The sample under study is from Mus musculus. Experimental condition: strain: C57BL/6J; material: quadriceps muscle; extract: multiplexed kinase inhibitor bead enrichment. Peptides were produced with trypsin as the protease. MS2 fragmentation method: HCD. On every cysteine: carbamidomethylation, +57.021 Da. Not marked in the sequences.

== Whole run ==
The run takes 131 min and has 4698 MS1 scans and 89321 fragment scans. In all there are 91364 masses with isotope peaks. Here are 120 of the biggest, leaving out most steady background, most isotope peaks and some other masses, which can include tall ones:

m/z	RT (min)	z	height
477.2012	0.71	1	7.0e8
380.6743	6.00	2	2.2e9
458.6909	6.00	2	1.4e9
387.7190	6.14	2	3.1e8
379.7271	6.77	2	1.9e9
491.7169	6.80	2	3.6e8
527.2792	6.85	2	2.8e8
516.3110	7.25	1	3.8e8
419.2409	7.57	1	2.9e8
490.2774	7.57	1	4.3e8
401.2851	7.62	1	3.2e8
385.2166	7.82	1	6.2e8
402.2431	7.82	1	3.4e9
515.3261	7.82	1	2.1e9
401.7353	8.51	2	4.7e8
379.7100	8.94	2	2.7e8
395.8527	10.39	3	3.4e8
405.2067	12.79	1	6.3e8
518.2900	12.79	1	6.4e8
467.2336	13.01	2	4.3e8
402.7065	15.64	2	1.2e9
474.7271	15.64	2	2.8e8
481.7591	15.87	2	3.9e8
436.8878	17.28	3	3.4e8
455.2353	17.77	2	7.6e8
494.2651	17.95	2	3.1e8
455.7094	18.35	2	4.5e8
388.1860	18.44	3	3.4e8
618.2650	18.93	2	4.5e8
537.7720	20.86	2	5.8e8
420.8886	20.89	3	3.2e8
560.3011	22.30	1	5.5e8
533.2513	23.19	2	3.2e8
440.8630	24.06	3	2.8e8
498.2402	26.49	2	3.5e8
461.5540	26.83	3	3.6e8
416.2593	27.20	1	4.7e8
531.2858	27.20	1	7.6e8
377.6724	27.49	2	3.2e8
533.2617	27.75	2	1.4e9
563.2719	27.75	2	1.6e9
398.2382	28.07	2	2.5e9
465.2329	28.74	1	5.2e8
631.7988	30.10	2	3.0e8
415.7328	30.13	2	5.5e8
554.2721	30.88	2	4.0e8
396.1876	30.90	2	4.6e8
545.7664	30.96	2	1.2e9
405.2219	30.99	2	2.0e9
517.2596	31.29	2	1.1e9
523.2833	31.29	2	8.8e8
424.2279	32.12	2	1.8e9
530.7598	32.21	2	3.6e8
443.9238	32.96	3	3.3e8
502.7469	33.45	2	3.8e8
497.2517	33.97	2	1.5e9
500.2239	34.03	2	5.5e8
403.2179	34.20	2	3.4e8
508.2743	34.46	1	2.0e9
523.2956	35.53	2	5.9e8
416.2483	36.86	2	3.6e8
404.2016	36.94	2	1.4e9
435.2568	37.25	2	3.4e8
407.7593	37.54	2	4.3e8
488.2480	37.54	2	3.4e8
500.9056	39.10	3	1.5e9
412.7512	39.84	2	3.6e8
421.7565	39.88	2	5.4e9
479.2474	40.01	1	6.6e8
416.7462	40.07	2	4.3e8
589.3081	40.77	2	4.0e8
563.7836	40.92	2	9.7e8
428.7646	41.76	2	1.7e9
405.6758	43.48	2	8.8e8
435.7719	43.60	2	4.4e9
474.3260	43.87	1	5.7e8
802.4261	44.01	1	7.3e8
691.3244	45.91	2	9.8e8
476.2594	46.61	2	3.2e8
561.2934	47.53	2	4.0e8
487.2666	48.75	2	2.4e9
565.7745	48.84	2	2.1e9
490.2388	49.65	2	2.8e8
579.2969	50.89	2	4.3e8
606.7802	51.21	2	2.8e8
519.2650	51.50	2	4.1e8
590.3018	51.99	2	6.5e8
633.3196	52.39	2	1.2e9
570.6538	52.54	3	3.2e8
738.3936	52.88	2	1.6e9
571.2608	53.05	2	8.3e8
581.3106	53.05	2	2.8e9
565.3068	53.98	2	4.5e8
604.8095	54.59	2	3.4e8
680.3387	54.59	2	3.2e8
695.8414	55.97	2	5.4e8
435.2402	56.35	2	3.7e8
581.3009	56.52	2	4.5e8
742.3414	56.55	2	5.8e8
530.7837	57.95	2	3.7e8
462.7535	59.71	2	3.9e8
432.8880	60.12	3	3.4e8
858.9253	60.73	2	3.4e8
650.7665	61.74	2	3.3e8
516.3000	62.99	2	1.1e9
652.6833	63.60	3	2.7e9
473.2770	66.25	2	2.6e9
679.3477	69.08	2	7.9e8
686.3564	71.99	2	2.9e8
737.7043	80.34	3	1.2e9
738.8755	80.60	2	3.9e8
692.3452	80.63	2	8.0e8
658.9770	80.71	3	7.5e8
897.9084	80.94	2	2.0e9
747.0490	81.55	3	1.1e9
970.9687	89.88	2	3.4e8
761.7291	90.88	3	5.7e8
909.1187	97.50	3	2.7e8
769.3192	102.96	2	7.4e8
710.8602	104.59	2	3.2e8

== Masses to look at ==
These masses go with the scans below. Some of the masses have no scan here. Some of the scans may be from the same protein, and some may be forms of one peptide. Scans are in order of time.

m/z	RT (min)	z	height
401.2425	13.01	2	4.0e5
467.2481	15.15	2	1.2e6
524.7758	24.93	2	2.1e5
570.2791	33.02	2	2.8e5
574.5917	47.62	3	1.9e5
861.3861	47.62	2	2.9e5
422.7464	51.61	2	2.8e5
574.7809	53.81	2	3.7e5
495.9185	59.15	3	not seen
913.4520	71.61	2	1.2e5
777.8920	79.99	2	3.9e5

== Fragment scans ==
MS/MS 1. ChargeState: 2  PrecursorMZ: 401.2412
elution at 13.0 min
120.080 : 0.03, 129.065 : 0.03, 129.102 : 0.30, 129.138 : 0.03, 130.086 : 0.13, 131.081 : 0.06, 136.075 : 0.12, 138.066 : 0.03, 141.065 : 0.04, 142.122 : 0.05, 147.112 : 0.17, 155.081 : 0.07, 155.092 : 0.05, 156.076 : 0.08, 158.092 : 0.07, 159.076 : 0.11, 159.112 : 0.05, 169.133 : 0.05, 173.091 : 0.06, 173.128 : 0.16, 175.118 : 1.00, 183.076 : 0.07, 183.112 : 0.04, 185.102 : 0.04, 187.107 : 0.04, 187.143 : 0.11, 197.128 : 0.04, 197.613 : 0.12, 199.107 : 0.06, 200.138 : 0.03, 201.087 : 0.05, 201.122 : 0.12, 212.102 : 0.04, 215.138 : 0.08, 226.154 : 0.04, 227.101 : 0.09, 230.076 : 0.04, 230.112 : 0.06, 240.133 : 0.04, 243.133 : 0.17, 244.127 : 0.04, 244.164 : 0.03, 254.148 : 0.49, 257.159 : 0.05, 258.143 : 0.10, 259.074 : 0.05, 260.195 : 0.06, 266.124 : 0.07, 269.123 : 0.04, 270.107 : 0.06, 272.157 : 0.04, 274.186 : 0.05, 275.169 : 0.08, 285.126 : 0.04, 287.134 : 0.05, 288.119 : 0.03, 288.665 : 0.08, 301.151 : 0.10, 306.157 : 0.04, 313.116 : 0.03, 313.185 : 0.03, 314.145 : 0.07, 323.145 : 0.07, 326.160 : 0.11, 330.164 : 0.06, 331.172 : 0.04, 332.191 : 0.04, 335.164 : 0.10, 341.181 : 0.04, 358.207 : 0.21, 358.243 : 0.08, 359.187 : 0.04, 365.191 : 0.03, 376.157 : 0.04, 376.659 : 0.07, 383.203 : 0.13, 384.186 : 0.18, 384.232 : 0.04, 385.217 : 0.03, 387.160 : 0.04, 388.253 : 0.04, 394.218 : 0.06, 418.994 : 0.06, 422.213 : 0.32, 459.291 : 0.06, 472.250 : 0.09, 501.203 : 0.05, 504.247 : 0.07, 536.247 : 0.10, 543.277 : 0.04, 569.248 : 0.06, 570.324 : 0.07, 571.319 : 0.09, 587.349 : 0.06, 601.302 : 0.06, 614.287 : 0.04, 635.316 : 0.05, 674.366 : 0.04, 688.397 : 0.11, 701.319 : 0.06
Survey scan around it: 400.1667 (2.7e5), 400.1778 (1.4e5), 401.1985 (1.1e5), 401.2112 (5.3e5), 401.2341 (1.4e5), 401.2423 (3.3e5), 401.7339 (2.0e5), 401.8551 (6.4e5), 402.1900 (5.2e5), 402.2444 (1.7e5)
Fragment assignments: 147.112 y_1 +K, 275.169 y_2 +Q, 388.253 y_3 +I, 459.291 y_4 +A, 587.349 y_5 +Q, 688.397 y_6 +T, 215.138 b_2 +LT, 129.102 y_1-18, 130.086 y_1-17, 257.159 y_2-18, 258.143 y_2-17, 570.324 y_5-17, 197.128 b_2-18, 187.143 a_2
Peptide candidates: {"LTQAIQK": "very low", "ITQALQK": "very low", "LTQALQK": "very low"}
Source protein: Small ribosomal subunit protein mS40 (Mrps18b, Q99N84) (or a close relative)

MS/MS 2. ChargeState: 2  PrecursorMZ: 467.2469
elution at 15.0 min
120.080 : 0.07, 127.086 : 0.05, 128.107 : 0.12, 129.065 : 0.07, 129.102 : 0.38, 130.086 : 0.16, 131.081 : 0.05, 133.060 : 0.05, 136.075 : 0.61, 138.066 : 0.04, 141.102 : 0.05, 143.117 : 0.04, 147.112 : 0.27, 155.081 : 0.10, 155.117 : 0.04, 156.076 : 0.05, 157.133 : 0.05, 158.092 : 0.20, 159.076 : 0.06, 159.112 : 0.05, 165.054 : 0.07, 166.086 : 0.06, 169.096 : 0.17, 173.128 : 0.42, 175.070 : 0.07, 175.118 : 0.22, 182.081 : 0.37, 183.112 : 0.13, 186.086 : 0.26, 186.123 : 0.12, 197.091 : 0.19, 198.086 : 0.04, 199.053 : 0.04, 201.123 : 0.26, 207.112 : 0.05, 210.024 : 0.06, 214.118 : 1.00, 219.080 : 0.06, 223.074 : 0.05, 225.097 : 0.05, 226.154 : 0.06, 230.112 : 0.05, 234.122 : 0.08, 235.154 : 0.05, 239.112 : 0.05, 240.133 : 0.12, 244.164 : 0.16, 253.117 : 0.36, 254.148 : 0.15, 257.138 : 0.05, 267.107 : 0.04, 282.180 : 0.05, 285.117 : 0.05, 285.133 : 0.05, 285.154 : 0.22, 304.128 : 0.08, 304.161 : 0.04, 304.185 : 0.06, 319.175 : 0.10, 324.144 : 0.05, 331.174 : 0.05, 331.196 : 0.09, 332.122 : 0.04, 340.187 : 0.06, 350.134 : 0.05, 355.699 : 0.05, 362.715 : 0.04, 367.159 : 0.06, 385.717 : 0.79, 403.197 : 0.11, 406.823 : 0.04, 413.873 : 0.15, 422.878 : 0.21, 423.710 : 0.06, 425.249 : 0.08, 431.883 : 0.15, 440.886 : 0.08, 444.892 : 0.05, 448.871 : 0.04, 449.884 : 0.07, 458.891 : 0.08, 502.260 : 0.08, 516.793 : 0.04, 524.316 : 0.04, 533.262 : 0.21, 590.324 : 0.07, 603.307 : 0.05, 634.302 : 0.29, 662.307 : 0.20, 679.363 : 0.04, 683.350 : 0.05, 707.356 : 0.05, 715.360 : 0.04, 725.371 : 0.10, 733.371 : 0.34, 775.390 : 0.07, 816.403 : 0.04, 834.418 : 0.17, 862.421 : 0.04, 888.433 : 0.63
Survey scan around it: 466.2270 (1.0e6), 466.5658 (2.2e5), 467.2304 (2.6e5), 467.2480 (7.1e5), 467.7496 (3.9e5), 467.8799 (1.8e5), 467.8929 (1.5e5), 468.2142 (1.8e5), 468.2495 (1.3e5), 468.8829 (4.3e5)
Fragment assignments: 147.112 y_1 +K, 244.164 y_2 +P, 331.196 y_3 +S, 634.302 y_6 +TSD, 733.371 y_7 +V, 834.418 y_8 +T, 201.123 b_2 +VT, 129.102 y_1-18, 130.086 y_1-17, 226.154 y_2-18, 715.360 y_7-18, 816.403 y_8-18, 183.112 b_2-18, 282.180 b_3-18, 173.128 a_2
Peptide candidates: {"VTVTSDSPK": "high"}
Source protein: Solute carrier family 37 (glucose-6-phosphate transporter), member 4 (Slc37a4, A0A1L1SUI3)
Probably mixed in: ASLEQTER (2+), giving 159.076 b_2, 175.118 y_1, 304.161 y_2, 533.262 y_4, 662.307 y_5, 775.390 y_6, 862.421 y_7

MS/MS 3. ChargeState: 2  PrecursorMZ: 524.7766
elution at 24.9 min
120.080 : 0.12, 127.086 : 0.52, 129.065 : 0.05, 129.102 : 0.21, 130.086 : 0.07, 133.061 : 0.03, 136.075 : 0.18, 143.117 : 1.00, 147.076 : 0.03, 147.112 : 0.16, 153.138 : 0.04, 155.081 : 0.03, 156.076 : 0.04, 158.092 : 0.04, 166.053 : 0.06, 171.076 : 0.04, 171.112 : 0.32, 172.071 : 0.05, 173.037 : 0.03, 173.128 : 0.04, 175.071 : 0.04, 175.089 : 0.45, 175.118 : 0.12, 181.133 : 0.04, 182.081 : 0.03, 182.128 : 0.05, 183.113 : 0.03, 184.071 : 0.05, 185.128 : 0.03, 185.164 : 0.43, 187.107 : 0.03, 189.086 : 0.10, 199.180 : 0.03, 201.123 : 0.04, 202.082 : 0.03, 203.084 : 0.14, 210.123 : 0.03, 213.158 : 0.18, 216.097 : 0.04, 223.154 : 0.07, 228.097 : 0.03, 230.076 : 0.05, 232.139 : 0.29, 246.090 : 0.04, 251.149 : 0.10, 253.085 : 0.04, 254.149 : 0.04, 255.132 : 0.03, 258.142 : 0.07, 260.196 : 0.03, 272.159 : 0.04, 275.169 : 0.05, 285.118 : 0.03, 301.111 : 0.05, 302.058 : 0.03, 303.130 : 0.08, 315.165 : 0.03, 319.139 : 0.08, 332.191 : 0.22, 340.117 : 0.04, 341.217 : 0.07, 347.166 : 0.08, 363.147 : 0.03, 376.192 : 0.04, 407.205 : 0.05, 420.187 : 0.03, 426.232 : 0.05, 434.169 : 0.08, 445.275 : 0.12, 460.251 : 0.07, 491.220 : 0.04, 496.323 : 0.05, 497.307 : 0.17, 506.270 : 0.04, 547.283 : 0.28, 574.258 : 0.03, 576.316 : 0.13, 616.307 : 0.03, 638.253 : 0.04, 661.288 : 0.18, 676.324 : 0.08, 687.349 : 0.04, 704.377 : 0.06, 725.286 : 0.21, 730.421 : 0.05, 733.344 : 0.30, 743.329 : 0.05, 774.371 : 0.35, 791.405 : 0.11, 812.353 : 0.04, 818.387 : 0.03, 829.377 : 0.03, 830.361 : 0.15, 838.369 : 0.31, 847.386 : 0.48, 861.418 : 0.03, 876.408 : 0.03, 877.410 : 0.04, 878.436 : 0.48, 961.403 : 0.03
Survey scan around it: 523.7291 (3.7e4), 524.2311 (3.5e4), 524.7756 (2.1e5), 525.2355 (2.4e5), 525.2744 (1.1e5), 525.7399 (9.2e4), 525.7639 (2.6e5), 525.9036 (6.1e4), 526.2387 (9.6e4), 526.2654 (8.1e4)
Fragment assignments: 147.112 y_1 +K, 275.169 y_2 +Q, 332.191 y_3 +G, 445.275 y_4 +I, 576.316 y_5 +M, 704.377 y_6 +Q, 791.405 y_7 +S, 878.436 y_8 +S, 171.112 b_2 +AV, 258.142 b_3 +S, 774.371 b_8, 129.102 y_1-18, 130.086 y_1-17, 315.165 y_3-17, 687.349 y_6-17, 861.418 y_8-17, 143.117 a_2, 285.118 SSQ-18 internal, 303.130 SSQ internal, 434.169 SSQM internal
Peptide candidates: {"AVSSQMIGQK": "high"}
Source protein: Succinate--CoA ligase [ADP-forming] subunit beta, mitochondrial (Sucla2, Q9Z2I9)
Probably mixed in: AMNGESLDGR (2+), giving 175.118 y_1, 203.084 b_2, 232.139 y_2, 347.166 y_3, 460.251 y_4, 547.283 y_5, 676.324 y_6, 733.344 y_7, 847.386 y_8

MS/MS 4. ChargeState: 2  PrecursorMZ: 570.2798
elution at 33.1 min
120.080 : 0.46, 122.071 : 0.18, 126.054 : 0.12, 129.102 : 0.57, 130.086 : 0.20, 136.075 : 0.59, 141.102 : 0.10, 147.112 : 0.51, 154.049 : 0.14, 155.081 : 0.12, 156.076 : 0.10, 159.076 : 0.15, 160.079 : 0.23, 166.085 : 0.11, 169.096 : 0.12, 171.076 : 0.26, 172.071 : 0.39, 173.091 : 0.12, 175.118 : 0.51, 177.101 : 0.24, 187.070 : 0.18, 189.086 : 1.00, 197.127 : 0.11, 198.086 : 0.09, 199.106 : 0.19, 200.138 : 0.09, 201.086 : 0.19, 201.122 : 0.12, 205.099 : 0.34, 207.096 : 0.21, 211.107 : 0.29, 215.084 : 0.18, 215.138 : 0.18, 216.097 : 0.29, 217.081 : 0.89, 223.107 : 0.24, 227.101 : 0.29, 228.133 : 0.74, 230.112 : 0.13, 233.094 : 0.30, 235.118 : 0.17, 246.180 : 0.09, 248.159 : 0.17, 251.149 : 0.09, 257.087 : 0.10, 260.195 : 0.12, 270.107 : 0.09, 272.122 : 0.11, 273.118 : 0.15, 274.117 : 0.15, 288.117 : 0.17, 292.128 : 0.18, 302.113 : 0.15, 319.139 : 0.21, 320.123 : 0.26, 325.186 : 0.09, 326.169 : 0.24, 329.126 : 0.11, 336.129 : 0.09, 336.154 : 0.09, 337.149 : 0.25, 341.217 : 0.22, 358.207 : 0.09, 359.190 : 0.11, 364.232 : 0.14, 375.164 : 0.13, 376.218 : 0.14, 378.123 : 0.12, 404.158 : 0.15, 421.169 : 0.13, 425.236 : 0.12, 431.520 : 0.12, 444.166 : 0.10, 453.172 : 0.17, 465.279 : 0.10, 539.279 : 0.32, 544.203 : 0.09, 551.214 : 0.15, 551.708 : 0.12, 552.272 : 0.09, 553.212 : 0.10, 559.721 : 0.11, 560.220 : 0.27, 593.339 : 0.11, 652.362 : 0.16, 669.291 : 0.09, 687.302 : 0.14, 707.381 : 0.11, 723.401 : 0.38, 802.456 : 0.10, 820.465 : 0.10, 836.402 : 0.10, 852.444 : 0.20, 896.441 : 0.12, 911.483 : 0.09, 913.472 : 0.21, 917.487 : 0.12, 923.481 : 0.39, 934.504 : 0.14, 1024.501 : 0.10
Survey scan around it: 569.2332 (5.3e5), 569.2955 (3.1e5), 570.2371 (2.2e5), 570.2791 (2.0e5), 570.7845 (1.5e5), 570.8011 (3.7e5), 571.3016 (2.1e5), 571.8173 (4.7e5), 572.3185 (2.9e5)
Fragment assignments: 147.112 y_1 +K, 248.159 y_2 +T, 376.218 y_3 +Q, 539.279 y_4 +Y, 652.362 y_5 +L, 723.401 y_6 +A, 852.444 y_7 +E, 923.481 y_8 +A, 217.081 b_2 +SE, 288.117 b_3 +A, 129.102 y_1-18, 130.086 y_1-17, 358.207 y_3-18, 359.190 y_3-17, 270.107 b_3-18, 189.086 a_2, 272.122 AEA internal, 136.075 imm Y
Peptide candidates: {"SEAEALYQTK": "high"}

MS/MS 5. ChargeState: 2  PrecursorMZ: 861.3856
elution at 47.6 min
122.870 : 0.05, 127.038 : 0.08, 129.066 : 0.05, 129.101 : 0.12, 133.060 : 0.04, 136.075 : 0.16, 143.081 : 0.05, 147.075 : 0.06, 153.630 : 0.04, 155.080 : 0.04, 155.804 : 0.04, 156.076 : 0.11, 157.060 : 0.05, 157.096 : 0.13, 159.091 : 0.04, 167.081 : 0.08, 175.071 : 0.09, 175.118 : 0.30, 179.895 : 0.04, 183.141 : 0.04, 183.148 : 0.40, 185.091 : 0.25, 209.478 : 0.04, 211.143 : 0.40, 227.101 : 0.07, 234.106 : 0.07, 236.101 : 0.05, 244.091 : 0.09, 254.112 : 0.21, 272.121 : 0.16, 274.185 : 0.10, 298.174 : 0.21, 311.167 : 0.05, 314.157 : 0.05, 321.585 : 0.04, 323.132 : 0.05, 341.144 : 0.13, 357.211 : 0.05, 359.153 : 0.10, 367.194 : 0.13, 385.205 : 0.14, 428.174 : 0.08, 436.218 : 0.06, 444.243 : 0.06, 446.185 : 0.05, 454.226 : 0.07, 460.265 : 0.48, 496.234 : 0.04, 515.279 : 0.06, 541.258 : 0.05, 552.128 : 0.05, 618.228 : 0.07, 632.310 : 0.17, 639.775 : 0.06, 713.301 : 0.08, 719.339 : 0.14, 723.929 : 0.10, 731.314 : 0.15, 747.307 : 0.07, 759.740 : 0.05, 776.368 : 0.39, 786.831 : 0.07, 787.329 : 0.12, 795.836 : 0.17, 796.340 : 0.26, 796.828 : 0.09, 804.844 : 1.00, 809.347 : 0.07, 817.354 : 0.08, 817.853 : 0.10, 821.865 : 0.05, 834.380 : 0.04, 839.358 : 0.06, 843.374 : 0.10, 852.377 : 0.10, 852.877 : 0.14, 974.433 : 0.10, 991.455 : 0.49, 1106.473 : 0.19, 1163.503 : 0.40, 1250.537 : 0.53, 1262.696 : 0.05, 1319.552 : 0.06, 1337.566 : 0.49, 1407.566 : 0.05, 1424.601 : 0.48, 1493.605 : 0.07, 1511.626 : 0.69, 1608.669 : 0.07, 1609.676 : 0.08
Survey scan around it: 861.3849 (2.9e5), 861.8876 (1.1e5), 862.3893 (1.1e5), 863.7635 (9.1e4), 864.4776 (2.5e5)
Fragment assignments: 175.118 y_1 +R, 274.185 y_2 +V, 460.265 y_3 +W, 632.310 y_5 +GD, 719.339 y_6 +S, 776.368 y_7 +G, 991.455 y_9 +QS, 496.234 y_9(2+), 1106.473 y_10 +D, 1163.503 y_11 +G, 1250.537 y_12 +S, 1337.566 y_13 +S, 1424.601 y_14 +S, 1511.626 y_15 +S, 1608.669 y_16 +P, 804.844 y_16(2+), 211.143 b_2 +LP, 298.174 b_3 +S, 385.205 b_4 +S, 731.314 b_8, 974.433 y_9-17, 1319.552 y_13-18, 1407.566 y_14-17, 1493.605 y_15-18, 747.307 y_15-18(2+), 795.836 y_16-18(2+), 796.340 y_16-17(2+), 367.194 b_4-18, 454.226 b_5-18, 541.258 b_6-18, 713.301 b_8-18, 183.148 a_2, 357.211 a_4, 852.377 p-18(2+), 852.877 p-17(2+), 147.075 SS-28 internal, 157.060 SS-18 internal, 157.096 PS-28 internal, 167.081 PS-18 internal, 175.071 SS internal, 185.091 PS internal, 244.091 DQ internal, 254.112 PSS-18 internal, 272.121 PSS internal, 359.153 PSSS internal, 446.185 PSSSS internal, 159.091 imm W, 1609.676 y_16 isotope
Peptide candidates: {"LPSSSSGDQSGSGDWVR": "high"}
Source protein: Beta-sarcoglycan (Sgcb, P82349)

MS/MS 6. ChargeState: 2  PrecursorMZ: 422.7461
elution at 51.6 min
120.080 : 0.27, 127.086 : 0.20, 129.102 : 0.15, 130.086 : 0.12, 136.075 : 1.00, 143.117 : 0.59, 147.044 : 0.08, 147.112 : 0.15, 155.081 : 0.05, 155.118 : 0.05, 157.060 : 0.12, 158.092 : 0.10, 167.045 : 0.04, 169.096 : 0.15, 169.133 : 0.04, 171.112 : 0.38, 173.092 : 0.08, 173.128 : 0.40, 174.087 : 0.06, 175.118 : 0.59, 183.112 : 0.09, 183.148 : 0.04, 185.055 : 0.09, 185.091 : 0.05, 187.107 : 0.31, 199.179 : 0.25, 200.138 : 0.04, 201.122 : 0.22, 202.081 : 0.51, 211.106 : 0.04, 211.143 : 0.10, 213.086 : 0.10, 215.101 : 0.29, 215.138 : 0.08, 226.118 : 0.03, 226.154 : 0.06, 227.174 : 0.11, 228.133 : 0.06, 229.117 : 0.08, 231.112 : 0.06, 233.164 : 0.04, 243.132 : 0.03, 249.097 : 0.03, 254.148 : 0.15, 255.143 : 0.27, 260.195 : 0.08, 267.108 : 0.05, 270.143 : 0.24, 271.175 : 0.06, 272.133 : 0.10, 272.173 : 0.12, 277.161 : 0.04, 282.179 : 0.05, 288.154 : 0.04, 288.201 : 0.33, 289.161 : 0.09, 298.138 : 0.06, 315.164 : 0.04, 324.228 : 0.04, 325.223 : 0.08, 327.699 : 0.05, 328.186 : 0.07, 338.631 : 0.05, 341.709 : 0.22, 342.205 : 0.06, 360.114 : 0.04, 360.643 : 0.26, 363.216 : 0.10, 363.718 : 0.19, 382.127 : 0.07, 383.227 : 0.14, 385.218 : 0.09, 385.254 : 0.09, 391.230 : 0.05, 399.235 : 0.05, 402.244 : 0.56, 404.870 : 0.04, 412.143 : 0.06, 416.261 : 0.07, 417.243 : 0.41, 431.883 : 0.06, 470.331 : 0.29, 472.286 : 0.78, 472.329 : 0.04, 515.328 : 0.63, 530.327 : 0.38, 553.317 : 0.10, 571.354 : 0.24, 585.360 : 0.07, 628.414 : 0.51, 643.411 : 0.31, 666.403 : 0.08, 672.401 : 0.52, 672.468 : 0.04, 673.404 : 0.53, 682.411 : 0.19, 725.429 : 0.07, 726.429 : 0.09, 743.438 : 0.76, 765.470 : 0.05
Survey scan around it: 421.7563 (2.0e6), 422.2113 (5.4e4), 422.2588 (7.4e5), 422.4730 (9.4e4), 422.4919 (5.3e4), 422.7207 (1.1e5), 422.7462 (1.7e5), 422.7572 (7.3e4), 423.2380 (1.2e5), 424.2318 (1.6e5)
Fragment assignments: -
Peptide candidates: unassigned
Several fragments fit a peptide of similar m/z: VATVSLPR (2+), giving 171.112 b_2, 175.118 y_1, 272.173 y_2, 385.254 y_3, 472.286 y_4, 571.354 y_5, 672.401 y_6, 743.438 y_7

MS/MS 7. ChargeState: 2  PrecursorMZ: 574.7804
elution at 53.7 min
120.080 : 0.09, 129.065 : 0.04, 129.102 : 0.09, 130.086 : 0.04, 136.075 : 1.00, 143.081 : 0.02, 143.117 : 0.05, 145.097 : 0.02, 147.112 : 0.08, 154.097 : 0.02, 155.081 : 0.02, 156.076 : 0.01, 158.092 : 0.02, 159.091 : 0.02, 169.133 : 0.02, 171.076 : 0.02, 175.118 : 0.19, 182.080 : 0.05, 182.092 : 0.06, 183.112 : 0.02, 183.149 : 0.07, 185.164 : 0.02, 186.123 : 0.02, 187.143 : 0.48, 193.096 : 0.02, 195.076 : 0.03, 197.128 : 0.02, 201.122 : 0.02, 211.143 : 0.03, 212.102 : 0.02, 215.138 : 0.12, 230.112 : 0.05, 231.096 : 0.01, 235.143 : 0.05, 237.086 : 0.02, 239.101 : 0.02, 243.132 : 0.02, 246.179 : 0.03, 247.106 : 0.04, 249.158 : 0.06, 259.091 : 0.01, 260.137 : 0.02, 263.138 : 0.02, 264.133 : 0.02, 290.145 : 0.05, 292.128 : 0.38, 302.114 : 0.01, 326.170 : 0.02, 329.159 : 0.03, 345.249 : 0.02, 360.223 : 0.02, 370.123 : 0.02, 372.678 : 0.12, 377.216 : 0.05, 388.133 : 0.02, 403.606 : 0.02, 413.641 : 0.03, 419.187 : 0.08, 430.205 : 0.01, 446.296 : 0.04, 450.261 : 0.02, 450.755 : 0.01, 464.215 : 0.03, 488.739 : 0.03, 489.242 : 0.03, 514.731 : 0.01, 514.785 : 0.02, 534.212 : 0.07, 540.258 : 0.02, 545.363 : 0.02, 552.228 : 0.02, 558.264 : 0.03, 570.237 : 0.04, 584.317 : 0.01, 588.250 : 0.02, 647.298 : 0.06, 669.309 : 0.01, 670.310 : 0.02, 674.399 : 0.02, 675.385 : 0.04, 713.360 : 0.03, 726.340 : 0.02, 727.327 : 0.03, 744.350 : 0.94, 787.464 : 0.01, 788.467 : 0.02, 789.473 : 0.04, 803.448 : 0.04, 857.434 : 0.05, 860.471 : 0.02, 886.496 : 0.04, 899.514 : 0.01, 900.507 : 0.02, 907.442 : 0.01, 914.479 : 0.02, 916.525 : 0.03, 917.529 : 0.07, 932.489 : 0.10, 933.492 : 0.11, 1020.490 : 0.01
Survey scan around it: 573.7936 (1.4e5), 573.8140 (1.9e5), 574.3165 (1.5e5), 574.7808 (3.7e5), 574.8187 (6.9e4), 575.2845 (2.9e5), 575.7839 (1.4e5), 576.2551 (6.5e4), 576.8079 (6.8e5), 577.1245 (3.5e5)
Fragment assignments: 175.118 y_1 +R, 290.145 y_2 +D, 419.187 y_3 +E, 534.212 y_4 +D, 647.298 y_5 +I, 744.350 y_6 +P, 372.678 y_6(2+), 857.434 y_7 +I, 1020.490 y_8 +Y, 129.065 b_2 +AG, 292.128 b_3 +Y, 158.092 y_1-17, 726.340 y_6-18, 727.327 y_6-17, 264.133 a_3, 183.149 IP-28 internal, 211.143 IP internal, 326.170 PID internal, 570.237 PIDED internal, 136.075 imm Y
Peptide candidates: {"AGYIPIDEDR": "high"}
Source protein: Beta-sarcoglycan (Sgcb, P82349)
Probably mixed in: TLEEEVTVVK (2+), giving 147.112 y_1, 215.138 b_2, 246.179 y_2, 345.249 y_3, 446.296 y_4, 545.363 y_5, 803.448 y_7, 932.489 y_8

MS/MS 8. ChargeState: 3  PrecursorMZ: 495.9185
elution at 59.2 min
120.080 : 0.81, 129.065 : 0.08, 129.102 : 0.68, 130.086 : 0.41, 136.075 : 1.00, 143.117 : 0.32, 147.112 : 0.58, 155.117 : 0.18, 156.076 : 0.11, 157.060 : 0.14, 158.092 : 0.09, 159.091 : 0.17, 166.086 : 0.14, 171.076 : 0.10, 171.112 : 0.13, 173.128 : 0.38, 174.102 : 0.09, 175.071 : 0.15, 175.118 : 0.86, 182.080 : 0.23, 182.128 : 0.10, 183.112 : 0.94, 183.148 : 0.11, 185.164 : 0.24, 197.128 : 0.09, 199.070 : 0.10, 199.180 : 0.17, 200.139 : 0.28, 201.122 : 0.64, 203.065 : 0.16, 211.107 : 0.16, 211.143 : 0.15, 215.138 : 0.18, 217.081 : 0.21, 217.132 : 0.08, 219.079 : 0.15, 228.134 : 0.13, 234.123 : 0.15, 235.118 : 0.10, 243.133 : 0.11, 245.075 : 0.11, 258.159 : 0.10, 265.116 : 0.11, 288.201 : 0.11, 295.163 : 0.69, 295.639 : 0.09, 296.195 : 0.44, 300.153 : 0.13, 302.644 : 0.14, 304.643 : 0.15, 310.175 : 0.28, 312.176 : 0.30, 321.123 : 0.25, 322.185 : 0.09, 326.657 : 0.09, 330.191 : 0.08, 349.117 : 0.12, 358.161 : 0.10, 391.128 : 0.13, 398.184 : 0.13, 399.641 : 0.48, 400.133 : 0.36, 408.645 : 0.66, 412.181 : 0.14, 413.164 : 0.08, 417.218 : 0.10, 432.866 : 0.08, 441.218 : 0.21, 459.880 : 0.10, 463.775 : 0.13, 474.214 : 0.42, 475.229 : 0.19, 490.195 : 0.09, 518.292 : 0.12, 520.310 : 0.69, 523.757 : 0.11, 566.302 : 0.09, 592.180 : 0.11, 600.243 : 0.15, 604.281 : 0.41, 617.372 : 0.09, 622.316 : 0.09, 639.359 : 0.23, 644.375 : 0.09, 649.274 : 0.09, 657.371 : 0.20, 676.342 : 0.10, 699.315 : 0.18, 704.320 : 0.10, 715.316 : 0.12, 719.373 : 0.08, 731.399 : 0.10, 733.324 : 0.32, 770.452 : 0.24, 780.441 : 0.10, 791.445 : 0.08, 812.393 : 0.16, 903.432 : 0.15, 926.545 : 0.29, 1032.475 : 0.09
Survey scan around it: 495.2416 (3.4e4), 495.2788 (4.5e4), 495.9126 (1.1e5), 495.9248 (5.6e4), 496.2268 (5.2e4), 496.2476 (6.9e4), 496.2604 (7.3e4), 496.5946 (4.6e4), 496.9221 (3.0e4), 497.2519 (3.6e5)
Fragment assignments: 147.112 y_1 +K, 310.175 y_2 +Y, 520.310 y_4 +PL, 657.371 y_5 +H, 770.452 y_6 +I, 926.545 y_8 +GV, 463.775 y_8(2+), 211.107 b_2 +[Gln->pyro-Glu]-QV, 413.164 b_4 +SD, 129.102 y_1-18, 130.086 y_1-17, 183.112 a_2, 417.218 M[Oxidation]GVI internal, 136.075 imm Y
Peptide candidates: {"[Gln->pyro-Glu]-QVSDM[Oxidation]GVIHPLYK": "high"}
Source protein: Beta-sarcoglycan (Sgcb, P82349)

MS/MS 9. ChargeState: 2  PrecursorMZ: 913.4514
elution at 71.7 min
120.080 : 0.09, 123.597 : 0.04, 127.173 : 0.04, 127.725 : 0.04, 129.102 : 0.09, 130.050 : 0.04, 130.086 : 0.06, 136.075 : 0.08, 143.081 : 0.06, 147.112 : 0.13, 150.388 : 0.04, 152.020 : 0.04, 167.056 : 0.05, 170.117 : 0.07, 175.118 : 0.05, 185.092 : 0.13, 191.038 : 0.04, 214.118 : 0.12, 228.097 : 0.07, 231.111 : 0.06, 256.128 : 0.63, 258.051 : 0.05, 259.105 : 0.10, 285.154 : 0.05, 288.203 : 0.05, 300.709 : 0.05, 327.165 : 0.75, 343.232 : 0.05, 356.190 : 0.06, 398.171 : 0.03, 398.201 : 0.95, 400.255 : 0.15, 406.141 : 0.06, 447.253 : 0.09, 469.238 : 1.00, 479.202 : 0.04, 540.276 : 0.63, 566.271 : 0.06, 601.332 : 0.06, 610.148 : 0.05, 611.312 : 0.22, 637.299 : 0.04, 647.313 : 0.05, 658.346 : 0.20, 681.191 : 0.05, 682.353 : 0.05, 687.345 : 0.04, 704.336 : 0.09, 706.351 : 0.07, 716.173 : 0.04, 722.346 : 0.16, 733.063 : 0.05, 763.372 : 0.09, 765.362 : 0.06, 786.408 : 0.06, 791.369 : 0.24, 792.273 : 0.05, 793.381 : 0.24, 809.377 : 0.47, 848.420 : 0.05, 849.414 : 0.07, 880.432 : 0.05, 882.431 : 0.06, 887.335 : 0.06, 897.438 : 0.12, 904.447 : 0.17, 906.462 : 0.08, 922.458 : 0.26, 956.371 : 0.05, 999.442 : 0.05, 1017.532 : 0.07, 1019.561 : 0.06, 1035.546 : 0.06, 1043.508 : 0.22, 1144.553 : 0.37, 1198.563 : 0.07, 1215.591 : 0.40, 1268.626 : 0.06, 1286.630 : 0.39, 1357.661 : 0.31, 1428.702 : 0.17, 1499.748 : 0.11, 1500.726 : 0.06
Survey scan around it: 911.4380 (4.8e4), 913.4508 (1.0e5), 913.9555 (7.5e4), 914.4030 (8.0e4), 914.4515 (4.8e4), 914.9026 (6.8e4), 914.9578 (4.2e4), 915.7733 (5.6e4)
Fragment assignments: 147.112 y_1 +K, 343.232 y_3 +PV, 400.255 y_4 +G, 601.332 y_6 +SN, 658.346 y_7 +G, 786.408 y_8 +Q, 1043.508 y_10 +EQ, 1144.553 y_11 +T, 1215.591 y_12 +A, 1286.630 y_13 +A, 1357.661 y_14 +A, 1428.702 y_15 +A, 1499.748 y_16 +A, 185.092 b_2 +[Acetyl]-AA, 256.128 b_3 +A, 327.165 b_4 +A, 398.201 b_5 +A, 469.238 b_6 +A, 540.276 b_7 +A, 611.312 b_8 +A, 682.353 b_9 +A, 129.102 y_1-18, 130.086 y_1-17, 897.438 y_9-17, 1198.563 y_12-17, 1268.626 y_13-18, 848.420 y_19-17(2+), 904.447 p-18(2+), 143.081 AA internal, 214.118 AAA internal, 285.154 AAAA internal
Peptide candidates: {"[Acetyl]-AAAAAAAAATEQQGSNGPVK": "high"}
Source protein: Beta-sarcoglycan (Sgcb, P82349)

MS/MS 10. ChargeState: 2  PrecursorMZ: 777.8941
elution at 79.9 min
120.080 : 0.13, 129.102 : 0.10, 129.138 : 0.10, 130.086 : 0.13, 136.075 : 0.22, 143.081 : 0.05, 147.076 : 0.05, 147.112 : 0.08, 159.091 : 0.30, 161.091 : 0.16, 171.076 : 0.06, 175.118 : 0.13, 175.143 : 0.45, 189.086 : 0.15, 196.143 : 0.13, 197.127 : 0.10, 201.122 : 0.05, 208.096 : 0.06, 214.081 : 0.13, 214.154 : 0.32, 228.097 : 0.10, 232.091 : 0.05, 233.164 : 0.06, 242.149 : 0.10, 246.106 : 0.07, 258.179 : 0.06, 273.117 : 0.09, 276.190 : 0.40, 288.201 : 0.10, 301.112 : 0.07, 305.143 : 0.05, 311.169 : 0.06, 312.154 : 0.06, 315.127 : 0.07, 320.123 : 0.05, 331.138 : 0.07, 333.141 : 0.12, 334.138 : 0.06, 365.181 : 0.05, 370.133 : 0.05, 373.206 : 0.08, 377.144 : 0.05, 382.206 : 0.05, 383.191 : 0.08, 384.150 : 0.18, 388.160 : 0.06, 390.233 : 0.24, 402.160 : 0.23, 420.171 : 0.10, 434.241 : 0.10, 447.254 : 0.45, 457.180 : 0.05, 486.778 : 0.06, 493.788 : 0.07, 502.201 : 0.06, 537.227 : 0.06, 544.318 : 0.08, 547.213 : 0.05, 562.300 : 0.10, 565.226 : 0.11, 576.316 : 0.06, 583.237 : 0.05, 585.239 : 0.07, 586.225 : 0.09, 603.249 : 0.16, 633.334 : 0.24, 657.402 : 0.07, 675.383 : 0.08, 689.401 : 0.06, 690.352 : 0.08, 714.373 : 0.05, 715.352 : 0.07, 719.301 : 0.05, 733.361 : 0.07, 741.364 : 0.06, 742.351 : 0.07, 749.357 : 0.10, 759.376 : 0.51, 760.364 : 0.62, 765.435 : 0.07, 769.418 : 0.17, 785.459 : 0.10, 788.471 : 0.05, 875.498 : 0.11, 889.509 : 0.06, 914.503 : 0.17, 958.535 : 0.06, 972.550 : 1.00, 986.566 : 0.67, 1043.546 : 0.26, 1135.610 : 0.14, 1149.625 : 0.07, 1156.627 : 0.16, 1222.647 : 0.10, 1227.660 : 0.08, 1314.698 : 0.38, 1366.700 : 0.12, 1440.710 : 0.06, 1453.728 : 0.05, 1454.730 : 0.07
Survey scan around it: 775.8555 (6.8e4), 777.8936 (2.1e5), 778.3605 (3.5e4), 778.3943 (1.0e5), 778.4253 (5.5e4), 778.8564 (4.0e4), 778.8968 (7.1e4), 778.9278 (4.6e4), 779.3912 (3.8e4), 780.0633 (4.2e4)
Fragment assignments: 147.112 y_1 +K, 875.498 y_7, 972.550 y_8 +P, 486.778 y_8(2+), 1135.610 y_9 +Y, 1222.647 y_10 +S, 232.091 b_3 +SSG, 333.141 b_4 +T, 420.171 b_5 +S, 583.237 b_6 +Y, 129.102 y_1-18, 130.086 y_1-17, 214.081 b_3-18, 315.127 b_4-18, 402.160 b_5-18, 565.226 b_6-18, 147.076 a_2, 305.143 a_4, 228.097 SGT-18 internal, 246.106 SGT internal, 312.154 PDV internal, 136.075 imm Y
Peptide candidates: {"SSGTSYPDVLKCLK": "fairly high"}
Source protein: Serine protease 1 (PRSS1, P00760, Bos taurus), a common contaminant

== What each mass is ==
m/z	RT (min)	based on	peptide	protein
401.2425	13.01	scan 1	LTQAIQK (I or L uncertain)	Mrps18b (or a close relative)
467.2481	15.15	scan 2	VTVTSDSPK	Slc37a4
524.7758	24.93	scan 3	AVSSQMIGQK	Sucla2
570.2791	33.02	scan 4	SEAEALYQTK	-
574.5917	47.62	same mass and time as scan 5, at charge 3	LPSSSSGDQSGSGDWVR	Sgcb
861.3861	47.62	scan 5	LPSSSSGDQSGSGDWVR	Sgcb
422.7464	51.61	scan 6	unlabelled	-
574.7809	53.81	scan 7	AGYIPIDEDR	Sgcb
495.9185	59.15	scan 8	[Gln->pyro-Glu]-QVSDM[Oxidation]GVIHPLYK	Sgcb
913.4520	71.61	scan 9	[Acetyl]-AAAAAAAAATEQQGSNGPVK	Sgcb
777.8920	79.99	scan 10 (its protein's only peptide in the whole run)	SSGTSYPDVLKCLK	PRSS1 of Bos taurus, a contaminant (rests on one peptide)

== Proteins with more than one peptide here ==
- Scans 5, 7, 8 and 9: 4 peptides of Beta-sarcoglycan (Sgcb, P82349). These scans cover residues 2-21, 44-53, 114-126 and 270-286 of its 320 residues.